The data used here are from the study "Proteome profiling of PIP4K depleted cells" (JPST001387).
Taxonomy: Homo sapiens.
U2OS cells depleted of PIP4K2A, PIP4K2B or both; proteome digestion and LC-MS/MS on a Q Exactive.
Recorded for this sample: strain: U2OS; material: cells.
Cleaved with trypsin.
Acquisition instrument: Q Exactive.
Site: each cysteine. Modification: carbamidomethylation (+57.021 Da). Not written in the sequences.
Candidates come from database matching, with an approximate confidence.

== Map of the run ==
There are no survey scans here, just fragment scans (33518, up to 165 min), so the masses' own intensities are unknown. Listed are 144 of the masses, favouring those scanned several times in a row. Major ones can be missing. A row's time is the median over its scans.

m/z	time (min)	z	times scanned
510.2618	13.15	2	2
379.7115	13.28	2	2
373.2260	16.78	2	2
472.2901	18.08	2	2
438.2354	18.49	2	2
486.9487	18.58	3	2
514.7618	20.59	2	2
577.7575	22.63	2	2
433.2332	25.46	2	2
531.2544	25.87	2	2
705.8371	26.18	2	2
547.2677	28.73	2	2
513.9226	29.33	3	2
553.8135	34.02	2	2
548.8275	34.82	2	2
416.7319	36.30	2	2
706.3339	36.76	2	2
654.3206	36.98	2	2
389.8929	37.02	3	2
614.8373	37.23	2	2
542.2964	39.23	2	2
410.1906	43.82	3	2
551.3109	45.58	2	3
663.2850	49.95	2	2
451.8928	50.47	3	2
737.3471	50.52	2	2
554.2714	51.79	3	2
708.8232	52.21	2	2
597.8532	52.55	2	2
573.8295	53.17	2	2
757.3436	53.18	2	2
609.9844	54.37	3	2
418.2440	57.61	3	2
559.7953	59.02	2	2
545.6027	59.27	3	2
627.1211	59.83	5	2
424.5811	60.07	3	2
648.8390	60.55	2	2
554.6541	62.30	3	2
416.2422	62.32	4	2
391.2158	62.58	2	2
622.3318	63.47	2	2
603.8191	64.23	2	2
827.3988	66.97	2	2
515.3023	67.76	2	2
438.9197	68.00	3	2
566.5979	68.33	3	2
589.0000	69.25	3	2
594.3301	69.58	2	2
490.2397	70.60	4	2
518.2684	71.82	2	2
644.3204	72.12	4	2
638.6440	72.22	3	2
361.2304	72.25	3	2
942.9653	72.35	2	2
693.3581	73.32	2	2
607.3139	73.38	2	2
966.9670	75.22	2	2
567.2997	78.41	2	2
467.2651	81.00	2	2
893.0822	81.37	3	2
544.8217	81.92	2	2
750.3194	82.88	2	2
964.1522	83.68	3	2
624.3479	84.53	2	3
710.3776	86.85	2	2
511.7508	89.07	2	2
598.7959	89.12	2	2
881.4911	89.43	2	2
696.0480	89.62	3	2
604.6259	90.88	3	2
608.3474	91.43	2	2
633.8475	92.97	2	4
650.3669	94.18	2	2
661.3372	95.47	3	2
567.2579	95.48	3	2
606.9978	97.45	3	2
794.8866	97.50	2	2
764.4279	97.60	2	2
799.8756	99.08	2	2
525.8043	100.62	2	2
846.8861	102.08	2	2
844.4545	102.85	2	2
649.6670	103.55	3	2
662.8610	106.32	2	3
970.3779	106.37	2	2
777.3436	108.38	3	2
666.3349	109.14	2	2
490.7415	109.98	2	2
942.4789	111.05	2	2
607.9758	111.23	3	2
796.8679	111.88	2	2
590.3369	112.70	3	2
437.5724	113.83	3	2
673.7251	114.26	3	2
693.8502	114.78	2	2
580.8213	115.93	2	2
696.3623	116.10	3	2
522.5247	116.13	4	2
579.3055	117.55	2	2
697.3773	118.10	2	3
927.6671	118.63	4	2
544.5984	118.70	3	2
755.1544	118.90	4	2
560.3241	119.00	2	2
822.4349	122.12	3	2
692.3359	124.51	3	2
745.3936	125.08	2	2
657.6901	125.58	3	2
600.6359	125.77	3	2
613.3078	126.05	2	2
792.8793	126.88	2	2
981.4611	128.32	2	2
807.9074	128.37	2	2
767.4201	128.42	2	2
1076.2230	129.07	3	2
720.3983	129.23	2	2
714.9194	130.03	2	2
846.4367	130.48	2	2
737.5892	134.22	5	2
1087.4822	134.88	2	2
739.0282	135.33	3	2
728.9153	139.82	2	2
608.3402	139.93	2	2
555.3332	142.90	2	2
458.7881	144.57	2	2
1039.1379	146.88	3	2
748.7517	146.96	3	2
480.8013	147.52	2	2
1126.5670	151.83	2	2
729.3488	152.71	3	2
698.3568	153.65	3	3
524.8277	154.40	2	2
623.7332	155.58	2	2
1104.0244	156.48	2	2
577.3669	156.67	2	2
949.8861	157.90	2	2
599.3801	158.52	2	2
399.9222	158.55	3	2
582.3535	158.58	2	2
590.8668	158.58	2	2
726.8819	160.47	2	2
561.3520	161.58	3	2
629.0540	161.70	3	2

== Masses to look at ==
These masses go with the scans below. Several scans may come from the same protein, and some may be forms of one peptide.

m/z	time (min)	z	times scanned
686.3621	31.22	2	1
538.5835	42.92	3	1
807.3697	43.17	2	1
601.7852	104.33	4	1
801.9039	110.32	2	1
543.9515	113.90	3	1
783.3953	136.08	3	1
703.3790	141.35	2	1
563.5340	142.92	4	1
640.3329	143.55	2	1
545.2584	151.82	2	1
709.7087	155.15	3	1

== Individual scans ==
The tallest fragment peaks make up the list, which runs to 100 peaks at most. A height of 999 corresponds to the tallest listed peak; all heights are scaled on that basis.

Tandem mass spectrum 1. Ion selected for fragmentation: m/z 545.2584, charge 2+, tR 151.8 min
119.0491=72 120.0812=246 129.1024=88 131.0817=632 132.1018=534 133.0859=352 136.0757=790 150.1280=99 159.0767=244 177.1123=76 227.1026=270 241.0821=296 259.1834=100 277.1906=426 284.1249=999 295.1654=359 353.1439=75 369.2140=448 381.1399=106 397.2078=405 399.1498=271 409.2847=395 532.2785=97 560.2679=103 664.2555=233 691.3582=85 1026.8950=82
Fragment matches:
* 132.10 = y1
* 136.08 = imm. Y
* 241.08 = b2
* 284.12 = internal-PEG
* 295.17 = y2
* 381.14 = b4-18
* 397.21 = internal-PEGL
* 399.15 = b4
* 560.27 = internal-PEGLY
* 664.26 = b7-18
* 691.36 = y6
Likeliest peptide: [-17.0265]-QEGTPEGLYL (good)

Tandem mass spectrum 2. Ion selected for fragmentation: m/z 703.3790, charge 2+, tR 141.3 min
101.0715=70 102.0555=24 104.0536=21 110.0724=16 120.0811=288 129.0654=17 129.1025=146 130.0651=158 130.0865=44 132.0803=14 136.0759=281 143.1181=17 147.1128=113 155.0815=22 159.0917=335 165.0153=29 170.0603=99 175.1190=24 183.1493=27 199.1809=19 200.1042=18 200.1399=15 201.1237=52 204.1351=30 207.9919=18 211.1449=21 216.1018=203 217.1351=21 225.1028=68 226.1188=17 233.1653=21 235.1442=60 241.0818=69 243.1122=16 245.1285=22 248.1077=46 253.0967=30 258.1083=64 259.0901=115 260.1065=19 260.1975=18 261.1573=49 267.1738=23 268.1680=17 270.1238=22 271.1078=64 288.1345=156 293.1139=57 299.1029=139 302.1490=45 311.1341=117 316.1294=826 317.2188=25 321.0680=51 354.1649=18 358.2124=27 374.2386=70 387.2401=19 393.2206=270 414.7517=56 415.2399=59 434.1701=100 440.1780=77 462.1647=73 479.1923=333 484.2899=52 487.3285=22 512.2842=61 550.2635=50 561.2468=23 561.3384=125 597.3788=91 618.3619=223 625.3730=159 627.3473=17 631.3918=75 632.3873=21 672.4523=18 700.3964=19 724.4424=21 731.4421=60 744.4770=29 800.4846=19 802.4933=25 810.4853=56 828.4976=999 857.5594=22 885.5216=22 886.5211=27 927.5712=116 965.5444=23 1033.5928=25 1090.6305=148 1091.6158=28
Fragment matches:
* 102.06 = imm. E
* 120.08 = imm. F
* 129.10 = y1-18
* 130.09 = y1-17
* 136.08 = imm. Y
* 147.11 = y1
* 155.08 = internal-GP
* 159.09 = imm. W
* 183.15 = internal-PL-28
* 204.14 = y2
* 211.14 = internal-PL
* 217.14 = internal-PF-28
* 233.17 = internal-FL-28
* 245.13 = internal-PF
* 261.16 = internal-FL
* 268.17 = internal-PLG
* 288.13 = a2
* 293.11 = internal-EY
* 302.15 = internal-GPF
* 316.13 = b2
* 317.22 = y3
* 358.21 = internal-PFL
* 414.75 = y8^2
* 479.19 = b3
* 512.28 = internal-PLGPF
* 561.34 = y5
* 618.36 = y6
* 625.37 = internal-PLGPFL
* 731.44 = y7
* 828.50 = y8
* 927.57 = y9
* 1090.63 = y10
Likeliest peptide: WEYVPLGPFLGK (firm)

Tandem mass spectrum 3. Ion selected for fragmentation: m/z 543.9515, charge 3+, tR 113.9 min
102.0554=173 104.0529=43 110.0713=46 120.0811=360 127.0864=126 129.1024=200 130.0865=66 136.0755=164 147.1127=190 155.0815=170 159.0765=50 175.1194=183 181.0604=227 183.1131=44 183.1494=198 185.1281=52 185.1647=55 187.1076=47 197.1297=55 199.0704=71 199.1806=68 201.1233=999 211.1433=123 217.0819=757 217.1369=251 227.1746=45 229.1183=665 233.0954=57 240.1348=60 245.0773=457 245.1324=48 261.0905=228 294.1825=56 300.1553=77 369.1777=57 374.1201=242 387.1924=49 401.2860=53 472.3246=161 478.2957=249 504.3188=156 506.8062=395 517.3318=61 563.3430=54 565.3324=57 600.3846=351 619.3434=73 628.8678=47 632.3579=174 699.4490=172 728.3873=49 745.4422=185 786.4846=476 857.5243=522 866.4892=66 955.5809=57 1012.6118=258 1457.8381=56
Fragment matches:
* 102.06 = imm. E
* 104.05 = imm. M
* 129.10 = y1-18
* 130.09 = y1-17
* 147.11 = y1
* 217.08 = a2
* 245.08 = b2
* 374.12 = b3
* 478.30 = y8^2
* 506.81 = y9^2
* 517.33 = y4
* 563.34 = y10^2
* 628.87 = y11^2
* 632.36 = y5
* 745.44 = y6
* 955.58 = y8
* 1012.61 = y9
Likeliest peptide: DEEMIGPIIDKLEK (firm)

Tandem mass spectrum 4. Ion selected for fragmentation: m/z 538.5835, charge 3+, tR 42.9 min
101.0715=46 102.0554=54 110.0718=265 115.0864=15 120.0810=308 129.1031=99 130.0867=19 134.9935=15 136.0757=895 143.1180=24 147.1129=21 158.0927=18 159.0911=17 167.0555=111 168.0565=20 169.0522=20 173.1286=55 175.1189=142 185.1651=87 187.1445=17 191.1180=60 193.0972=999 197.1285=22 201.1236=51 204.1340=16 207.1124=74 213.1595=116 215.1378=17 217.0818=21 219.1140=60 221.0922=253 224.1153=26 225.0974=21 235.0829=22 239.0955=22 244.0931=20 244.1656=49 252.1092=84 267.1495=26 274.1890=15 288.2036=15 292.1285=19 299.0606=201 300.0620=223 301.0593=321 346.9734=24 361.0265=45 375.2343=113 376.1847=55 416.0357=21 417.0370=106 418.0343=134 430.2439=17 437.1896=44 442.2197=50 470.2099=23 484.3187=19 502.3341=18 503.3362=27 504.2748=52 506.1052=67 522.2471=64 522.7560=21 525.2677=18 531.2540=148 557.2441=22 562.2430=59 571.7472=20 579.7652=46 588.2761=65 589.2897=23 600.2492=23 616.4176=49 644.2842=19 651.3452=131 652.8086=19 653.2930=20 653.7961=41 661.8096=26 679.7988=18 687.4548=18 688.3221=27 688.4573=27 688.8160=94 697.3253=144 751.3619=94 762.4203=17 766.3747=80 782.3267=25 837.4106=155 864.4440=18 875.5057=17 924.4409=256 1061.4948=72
Fragment matches:
* 102.06 = imm. E
* 110.07 = imm. H
* 120.08 = imm. F
* 136.08 = imm. Y
* 158.09 = y1-17
* 173.13 = internal-TV-28
* 175.12 = y1
* 191.12 = internal-AF-28
* 193.10 = a2
* 201.12 = internal-TV
* 219.11 = internal-AF
* 221.09 = b2
* 224.12 = internal-NH-28
* 225.10 = internal-HS
* 252.11 = internal-NH
* 274.19 = y2
* 292.13 = b3
* 375.23 = y3
* 504.27 = y4
* 522.25 = y9-18^2
* 531.25 = y9^2
* 579.77 = y10-17^2
* 588.28 = y10^2
* 651.35 = y5
* 652.81 = y11-18^2
* 653.29 = y11-17^2
* 661.81 = y11^2
* 688.32 = y12-18^2
* 688.82 = y12-17^2
* 697.33 = y12^2
* 766.37 = y6
* 837.41 = y7
* 924.44 = y8
* 1061.49 = y9
Likeliest peptide: GYAFNHSADFETVR (firm)

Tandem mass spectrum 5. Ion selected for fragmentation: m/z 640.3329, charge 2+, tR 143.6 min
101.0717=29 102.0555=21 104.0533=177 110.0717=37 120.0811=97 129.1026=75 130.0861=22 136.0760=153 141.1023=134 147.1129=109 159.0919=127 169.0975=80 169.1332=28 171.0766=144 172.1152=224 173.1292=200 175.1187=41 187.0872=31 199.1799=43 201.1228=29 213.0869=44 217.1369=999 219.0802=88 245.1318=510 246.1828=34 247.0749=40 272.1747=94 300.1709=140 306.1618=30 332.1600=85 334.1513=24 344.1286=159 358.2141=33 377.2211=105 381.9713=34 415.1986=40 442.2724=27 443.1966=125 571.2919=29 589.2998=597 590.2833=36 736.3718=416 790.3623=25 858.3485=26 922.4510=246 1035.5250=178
Fragment matches:
* 104.05 = imm. M
* 120.08 = imm. F
* 129.10 = y1-18
* 130.09 = y1-17
* 147.11 = y1
* 159.09 = imm. W
* 213.09 = internal-PD
* 217.14 = a2
* 219.08 = internal-DM-28
* 245.13 = b2
* 246.18 = y2
* 247.07 = internal-DM
* 272.17 = internal-IW-28
* 300.17 = internal-IW
* 344.13 = internal-PDM
* 358.21 = b3
* 377.22 = y3
* 443.20 = internal-PDMV
* 571.29 = y5-18
* 589.30 = y5
* 736.37 = y6
* 922.45 = y7
* 1035.53 = y8
Likeliest peptide: MIIWFPDMVK (firm)

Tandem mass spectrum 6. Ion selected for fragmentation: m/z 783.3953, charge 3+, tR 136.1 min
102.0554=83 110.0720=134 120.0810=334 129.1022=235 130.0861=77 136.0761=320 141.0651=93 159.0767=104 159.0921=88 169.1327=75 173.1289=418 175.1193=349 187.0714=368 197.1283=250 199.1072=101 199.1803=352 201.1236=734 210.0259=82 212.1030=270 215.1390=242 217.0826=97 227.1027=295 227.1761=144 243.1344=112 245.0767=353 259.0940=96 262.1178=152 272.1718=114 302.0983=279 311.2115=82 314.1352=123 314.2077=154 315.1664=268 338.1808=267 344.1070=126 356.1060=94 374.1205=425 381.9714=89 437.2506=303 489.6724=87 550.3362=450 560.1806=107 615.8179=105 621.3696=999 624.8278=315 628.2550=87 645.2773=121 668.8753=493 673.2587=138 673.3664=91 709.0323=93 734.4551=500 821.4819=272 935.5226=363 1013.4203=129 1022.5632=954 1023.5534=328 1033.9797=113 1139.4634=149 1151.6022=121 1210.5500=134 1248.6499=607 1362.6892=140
Fragment matches:
* 102.06 = imm. E
* 136.08 = imm. Y
* 159.08 = a2
* 173.13 = internal-TV-28
* 175.12 = y1
* 187.07 = b2
* 197.13 = internal-LT-18
* 199.11 = internal-PE-28
* 199.18 = internal-LL-28
* 201.12 = internal-TV
* 212.10 = internal-NP
* 215.14 = internal-LT
* 217.08 = internal-ES
* 227.10 = internal-PE
* 227.18 = internal-LL
* 243.13 = internal-EL
* 245.08 = internal-ED
* 259.09 = internal-EE
* 302.10 = b3
* 314.14 = internal-PES
* 314.21 = internal-LTV
* 315.17 = internal-TVN
* 338.18 = y2
* 356.11 = internal-EDE-18
* 374.12 = internal-EDE
* 437.25 = y3
* 550.34 = y4
* 560.18 = b5
* 615.82 = y11-18^2
* 621.37 = y5
* 624.83 = y11^2
* 673.26 = b6
* 734.46 = y6
* 821.48 = y7
* 935.52 = y8
* 1022.56 = y9
* 1151.60 = y10
* 1248.65 = y11
* 1362.69 = y12
Likeliest peptide: GEDEELLTVNPESNSLALVYR (firm)

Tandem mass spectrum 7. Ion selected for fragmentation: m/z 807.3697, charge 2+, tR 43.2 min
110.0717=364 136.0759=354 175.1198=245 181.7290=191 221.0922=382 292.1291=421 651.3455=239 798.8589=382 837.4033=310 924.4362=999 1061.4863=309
Same neutral mass as scan 4, at another charge and at about the same time. Recurring here: scan 4's b2, b3, y1, y5, y7, y8 and y9.
Fragment matches:
* 110.07 = imm. H
* 136.08 = imm. Y
* 175.12 = y1
* 221.09 = b2
* 292.13 = b3
* 651.35 = y5
* 798.86 = precursor-17^2
* 837.40 = y7
* 924.44 = y8
* 1061.49 = y9
Likeliest peptide: GYAFNHSADFETVR (firm)

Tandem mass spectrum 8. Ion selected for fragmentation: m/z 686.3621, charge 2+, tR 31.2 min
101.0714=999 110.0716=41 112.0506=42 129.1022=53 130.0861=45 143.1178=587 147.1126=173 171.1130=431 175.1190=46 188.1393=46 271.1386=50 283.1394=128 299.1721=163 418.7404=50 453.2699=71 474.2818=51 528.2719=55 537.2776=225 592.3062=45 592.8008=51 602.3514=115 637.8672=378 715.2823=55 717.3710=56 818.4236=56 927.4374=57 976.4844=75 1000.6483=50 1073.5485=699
Fragment matches:
* 101.07 = imm. Q
* 129.10 = y1-18
* 130.09 = y1-17
* 143.12 = a2
* 147.11 = y1
* 171.11 = b2
* 283.14 = internal-QPG
* 299.17 = b3
* 528.27 = y10-18^2
* 537.28 = y10^2
* 592.31 = y11-18^2
* 592.80 = y11-17^2
* 602.35 = y5
* 717.37 = y6
* 818.42 = y7
* 976.48 = y9
* 1073.55 = y10
Likeliest peptide: GLQPGTTDQDLVK (firm)

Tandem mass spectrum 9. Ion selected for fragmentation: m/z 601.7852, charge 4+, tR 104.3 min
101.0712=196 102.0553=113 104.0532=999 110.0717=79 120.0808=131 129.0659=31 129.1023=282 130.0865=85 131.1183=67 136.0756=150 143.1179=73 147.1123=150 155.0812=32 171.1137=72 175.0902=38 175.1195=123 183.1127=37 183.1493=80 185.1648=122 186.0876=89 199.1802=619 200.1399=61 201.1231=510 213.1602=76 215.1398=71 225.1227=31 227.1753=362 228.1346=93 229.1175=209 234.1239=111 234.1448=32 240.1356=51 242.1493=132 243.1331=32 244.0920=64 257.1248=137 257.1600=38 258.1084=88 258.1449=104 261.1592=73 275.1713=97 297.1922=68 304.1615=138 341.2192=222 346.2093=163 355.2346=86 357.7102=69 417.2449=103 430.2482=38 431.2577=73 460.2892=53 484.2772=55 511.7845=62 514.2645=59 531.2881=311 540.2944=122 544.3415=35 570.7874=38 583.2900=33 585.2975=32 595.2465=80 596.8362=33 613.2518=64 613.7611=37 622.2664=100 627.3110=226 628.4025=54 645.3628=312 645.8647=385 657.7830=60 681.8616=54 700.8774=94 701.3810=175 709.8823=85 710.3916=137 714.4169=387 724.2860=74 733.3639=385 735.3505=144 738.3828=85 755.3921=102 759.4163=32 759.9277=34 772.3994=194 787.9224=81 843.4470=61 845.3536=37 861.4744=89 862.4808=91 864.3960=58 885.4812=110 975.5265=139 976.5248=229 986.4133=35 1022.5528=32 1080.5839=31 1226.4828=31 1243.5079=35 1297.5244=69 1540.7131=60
Fragment matches:
* 101.07 = imm. Q
* 102.06 = imm. E
* 104.05 = imm. M
* 110.07 = imm. H
* 129.10 = y1-18
* 130.09 = y1-17
* 136.08 = imm. Y
* 147.11 = y1
* 199.18 = a2
* 227.18 = b2
* 257.12 = internal-ANA
* 257.16 = y2-18
* 258.14 = y2-17
* 275.17 = y2
* 346.21 = y3
* 355.23 = b3
* 417.24 = y4
* 484.28 = b4
* 514.26 = y5-17
* 531.29 = y5
* 570.79 = b9^2
* 585.30 = y6-17
* 733.36 = y7
* 735.35 = b12^2
* 864.40 = y8
* 1540.71 = b13
Likeliest peptide: ILQEYVEHQVDDAMMANAAQK (firm)

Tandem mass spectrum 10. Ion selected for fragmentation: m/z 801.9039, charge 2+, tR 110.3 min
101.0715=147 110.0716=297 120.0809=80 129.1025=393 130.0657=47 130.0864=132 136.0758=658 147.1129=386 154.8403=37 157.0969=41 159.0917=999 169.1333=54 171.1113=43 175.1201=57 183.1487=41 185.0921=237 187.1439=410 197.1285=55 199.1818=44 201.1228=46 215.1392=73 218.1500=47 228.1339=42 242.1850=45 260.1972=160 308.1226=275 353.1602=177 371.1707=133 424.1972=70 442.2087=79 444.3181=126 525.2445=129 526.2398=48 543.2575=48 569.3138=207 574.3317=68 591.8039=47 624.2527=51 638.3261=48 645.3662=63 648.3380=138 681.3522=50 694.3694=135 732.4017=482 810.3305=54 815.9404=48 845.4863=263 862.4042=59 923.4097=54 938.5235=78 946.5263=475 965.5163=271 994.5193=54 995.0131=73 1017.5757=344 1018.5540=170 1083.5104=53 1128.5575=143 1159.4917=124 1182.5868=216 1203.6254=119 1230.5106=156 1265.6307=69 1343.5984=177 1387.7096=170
Fragment matches:
* 110.07 = imm. H
* 129.10 = y1-18
* 130.09 = y1-17
* 136.08 = imm. Y
* 147.11 = y1
* 242.19 = y2-18
* 260.20 = y2
* 308.12 = b3
* 444.32 = y4
* 591.80 = y10^2
* 648.34 = y11^2
* 938.52 = y8
* 1159.49 = b10
* 1182.59 = y10
* 1230.51 = b11
* 1343.60 = b12
Likeliest peptide: SGYIDEHELDALLK (firm)

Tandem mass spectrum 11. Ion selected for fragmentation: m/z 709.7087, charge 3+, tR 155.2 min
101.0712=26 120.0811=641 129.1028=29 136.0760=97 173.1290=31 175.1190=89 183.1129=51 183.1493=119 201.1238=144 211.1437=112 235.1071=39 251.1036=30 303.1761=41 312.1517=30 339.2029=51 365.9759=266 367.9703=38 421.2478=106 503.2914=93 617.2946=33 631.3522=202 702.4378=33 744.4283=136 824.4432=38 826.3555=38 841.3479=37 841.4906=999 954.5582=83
Fragment matches:
* 101.07 = imm. Q
* 120.08 = imm. F
* 136.08 = imm. Y
* 173.13 = a2
* 175.12 = y1
* 183.11 = b2-18
* 183.15 = internal-LP-28
* 201.12 = b2
* 211.14 = internal-LP
* 235.11 = internal-SF
* 303.18 = y2
* 312.15 = b3-18
* 339.20 = internal-PLQ
* 421.25 = y7^2
* 503.29 = y4
* 631.35 = y5
* 744.43 = y6
* 826.36 = b7
* 841.49 = y7
* 954.56 = y8
Likeliest peptide: VTEAFDYLSFLPLQTVQR (firm)

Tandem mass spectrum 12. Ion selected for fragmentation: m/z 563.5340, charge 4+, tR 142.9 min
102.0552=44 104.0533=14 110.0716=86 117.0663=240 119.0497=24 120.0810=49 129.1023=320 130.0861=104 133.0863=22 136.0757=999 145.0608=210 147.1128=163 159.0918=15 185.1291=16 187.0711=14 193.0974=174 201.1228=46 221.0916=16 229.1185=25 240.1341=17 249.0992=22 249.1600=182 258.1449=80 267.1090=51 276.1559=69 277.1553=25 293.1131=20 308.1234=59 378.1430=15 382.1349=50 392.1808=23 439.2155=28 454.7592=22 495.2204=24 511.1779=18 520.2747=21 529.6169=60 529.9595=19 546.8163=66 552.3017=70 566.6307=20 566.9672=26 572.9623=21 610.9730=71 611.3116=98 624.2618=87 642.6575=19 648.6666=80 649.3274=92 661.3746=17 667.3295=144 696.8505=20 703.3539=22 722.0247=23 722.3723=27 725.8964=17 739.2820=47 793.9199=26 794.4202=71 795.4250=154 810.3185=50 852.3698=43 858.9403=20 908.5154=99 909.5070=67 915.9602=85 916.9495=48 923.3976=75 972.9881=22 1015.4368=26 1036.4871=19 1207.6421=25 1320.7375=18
Against scan 10, the neutral mass is about 648.31 Da heavier. Recurring here: scan 10's b3 and y1. Moved by the same mass, divided by the ion's charge: scan 10's y2 to 908.52 (y7 here), y10^2 to 915.96 (y15^2 here).
Fragment matches:
* 102.06 = imm. E
* 110.07 = imm. H
* 117.07 = a2
* 129.10 = y1-18
* 130.09 = y1-17
* 136.08 = imm. Y
* 145.06 = b2
* 147.11 = y1
* 185.13 = internal-AL
* 187.07 = internal-DA
* 193.10 = internal-GY-28
* 201.12 = internal-ID-28
* 221.09 = internal-GY
* 229.12 = internal-ID
* 249.10 = internal-EH-18
* 249.16 = internal-YI-28
* 258.14 = y2-18
* 267.11 = internal-EH
* 276.16 = y2
* 277.16 = internal-YI
* 293.11 = internal-YE
* 308.12 = b3
* 382.13 = internal-DEH
* 392.18 = internal-YID
* 439.22 = y3
* 454.76 = y7^2
* 495.22 = internal-IDEH
* 511.18 = internal-DEHE
* 520.27 = internal-KDLY
* 529.62 = y13^3
* 546.82 = y9^2
* 552.30 = y4
* 610.97 = y15^3
* 611.31 = y15^3+i
* 648.67 = y16^3
* 649.33 = y5-18
* 667.33 = y5
* 722.02 = y18^3
* 793.92 = y13^2
* 795.43 = y6
* 908.52 = y7
* 915.96 = y15^2
* 1207.64 = y10
* 1320.74 = y11
Likeliest peptide: SGYIDEHELDALLKDLYEK (firm)

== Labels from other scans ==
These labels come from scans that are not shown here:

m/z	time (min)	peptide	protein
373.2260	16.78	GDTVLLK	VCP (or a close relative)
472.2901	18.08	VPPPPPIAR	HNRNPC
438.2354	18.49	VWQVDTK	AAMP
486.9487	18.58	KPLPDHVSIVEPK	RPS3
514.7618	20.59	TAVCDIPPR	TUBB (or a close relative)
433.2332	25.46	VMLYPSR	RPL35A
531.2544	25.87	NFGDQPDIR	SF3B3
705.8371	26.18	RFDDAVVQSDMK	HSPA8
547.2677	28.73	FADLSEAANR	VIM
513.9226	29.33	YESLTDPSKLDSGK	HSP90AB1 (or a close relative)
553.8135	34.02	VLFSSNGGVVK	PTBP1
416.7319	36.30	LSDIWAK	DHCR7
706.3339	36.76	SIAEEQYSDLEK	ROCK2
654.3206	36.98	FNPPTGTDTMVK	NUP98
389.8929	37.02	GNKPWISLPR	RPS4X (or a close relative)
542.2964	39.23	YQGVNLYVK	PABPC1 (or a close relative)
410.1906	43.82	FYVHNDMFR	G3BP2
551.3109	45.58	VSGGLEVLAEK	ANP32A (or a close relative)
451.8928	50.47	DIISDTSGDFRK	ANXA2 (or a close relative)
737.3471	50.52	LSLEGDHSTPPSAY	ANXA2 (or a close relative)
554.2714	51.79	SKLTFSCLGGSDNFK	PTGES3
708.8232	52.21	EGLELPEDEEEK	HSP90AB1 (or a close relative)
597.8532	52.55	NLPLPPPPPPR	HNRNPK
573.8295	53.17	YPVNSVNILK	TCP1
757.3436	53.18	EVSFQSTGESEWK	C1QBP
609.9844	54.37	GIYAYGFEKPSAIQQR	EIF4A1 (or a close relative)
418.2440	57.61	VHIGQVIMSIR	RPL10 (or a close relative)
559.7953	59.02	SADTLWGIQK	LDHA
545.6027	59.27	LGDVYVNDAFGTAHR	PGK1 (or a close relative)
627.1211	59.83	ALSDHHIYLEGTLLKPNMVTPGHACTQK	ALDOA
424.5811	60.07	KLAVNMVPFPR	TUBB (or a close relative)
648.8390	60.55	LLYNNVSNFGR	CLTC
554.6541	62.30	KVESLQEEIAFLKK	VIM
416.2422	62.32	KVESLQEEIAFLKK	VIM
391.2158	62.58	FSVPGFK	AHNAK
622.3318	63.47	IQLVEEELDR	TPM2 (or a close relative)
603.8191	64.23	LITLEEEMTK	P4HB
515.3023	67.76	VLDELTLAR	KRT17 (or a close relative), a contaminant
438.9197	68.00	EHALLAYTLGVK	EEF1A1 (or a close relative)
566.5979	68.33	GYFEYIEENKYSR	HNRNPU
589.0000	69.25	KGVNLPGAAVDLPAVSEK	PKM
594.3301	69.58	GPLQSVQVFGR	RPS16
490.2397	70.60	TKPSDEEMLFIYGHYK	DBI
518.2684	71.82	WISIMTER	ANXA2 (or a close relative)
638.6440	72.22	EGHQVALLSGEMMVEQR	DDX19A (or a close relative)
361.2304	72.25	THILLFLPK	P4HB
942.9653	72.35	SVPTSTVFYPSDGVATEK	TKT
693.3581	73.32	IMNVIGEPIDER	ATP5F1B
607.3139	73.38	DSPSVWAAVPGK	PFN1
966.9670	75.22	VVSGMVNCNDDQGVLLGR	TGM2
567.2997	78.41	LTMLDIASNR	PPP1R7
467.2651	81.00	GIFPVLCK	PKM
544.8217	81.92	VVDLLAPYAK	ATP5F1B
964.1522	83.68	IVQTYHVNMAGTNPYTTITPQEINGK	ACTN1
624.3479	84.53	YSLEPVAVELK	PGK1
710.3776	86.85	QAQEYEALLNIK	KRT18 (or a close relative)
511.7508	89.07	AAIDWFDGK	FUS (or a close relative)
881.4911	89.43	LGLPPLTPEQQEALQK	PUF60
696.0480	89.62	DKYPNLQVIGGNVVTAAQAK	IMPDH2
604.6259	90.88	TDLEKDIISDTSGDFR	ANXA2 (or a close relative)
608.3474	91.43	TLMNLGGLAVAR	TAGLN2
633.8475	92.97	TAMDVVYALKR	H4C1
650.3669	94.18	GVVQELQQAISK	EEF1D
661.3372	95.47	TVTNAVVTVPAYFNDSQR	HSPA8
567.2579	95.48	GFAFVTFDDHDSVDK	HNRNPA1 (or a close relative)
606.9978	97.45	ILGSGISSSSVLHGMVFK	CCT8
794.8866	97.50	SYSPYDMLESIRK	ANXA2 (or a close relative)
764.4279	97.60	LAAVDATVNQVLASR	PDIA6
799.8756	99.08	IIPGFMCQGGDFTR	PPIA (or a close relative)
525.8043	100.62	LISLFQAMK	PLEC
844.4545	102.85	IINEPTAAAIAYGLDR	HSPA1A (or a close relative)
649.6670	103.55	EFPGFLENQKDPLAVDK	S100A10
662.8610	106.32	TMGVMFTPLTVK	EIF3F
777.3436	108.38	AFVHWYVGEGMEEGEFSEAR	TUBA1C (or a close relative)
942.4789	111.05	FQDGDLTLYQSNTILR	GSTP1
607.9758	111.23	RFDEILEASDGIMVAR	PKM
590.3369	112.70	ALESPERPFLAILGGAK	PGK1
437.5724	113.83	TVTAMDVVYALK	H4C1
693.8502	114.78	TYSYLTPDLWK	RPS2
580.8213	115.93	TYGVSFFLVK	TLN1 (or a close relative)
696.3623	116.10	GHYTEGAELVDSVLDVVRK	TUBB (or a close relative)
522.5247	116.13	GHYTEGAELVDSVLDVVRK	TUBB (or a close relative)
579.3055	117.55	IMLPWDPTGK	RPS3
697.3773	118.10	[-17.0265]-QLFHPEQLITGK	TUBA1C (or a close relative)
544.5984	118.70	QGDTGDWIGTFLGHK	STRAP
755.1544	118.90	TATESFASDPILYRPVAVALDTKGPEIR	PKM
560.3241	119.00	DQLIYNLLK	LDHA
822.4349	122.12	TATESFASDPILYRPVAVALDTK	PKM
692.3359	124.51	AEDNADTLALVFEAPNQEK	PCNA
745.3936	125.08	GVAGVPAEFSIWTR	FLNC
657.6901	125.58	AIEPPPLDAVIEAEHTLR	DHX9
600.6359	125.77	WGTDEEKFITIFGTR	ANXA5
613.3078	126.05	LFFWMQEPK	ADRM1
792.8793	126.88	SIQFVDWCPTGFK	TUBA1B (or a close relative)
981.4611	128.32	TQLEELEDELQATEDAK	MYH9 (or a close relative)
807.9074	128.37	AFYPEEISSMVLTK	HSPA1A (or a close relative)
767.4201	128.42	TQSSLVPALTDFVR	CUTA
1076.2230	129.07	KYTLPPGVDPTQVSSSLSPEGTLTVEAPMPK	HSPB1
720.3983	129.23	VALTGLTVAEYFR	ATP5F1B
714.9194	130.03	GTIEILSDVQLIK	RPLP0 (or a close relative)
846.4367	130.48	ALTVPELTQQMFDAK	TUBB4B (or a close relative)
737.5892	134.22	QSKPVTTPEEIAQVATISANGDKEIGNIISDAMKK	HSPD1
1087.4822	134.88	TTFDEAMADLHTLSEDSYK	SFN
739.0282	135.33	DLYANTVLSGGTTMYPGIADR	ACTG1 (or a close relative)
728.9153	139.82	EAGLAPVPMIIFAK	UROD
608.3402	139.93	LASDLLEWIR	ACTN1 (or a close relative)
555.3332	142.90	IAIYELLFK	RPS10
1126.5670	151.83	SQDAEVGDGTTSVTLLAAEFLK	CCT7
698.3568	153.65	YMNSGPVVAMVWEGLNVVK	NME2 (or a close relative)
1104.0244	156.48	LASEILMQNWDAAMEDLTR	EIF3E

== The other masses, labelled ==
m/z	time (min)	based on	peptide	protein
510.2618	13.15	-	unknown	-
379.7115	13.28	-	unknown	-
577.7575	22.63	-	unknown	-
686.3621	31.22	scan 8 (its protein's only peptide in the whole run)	GLQPGTTDQDLVK	RBMS2 (rests on one peptide)
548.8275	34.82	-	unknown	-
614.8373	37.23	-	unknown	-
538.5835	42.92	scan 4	GYAFNHSADFETVR	ACTR2
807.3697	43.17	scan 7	GYAFNHSADFETVR	ACTR2
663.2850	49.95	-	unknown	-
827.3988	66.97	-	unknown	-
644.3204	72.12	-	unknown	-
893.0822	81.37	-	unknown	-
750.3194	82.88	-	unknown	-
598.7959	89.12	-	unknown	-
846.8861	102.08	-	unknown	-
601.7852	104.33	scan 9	ILQEYVEHQVDDAMMANAAQK	ASNS
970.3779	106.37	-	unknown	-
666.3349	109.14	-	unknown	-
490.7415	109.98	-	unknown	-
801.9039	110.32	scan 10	SGYIDEHELDALLK	CALB2
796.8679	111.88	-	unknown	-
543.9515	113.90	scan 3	DEEMIGPIIDKLEK	OLA1
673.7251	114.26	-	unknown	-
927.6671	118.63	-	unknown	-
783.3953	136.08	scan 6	GEDEELLTVNPESNSLALVYR	OGFOD1
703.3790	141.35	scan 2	WEYVPLGPFLGK	FAH
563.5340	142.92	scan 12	SGYIDEHELDALLKDLYEK	CALB2
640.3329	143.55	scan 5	MIIWFPDMVK	NDN
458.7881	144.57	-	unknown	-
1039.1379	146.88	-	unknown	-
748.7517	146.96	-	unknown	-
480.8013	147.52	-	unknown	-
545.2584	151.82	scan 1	[-17.0265]-QEGTPEGLYL	PSMC1
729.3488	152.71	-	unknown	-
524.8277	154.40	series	likely a PEG-type polymer or detergent, in a series with steps of C2H4O	-
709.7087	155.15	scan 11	VTEAFDYLSFLPLQTVQR	FANCI
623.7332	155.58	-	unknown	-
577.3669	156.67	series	likely a PEG-type polymer or detergent, in a series with steps of C2H4O	-
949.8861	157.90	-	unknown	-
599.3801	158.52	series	likely a PEG-type polymer or detergent, in a series with steps of C2H4O	-
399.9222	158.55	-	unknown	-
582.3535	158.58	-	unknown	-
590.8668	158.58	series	likely a PEG-type polymer or detergent, in a series with steps of C2H4O	-
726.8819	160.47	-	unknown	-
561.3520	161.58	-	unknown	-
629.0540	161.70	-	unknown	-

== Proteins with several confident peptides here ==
- Scans 10 and 12: 2 peptides of Calretinin (CALB2, P22676). These scans cover residues 212-230 of its 271 residues.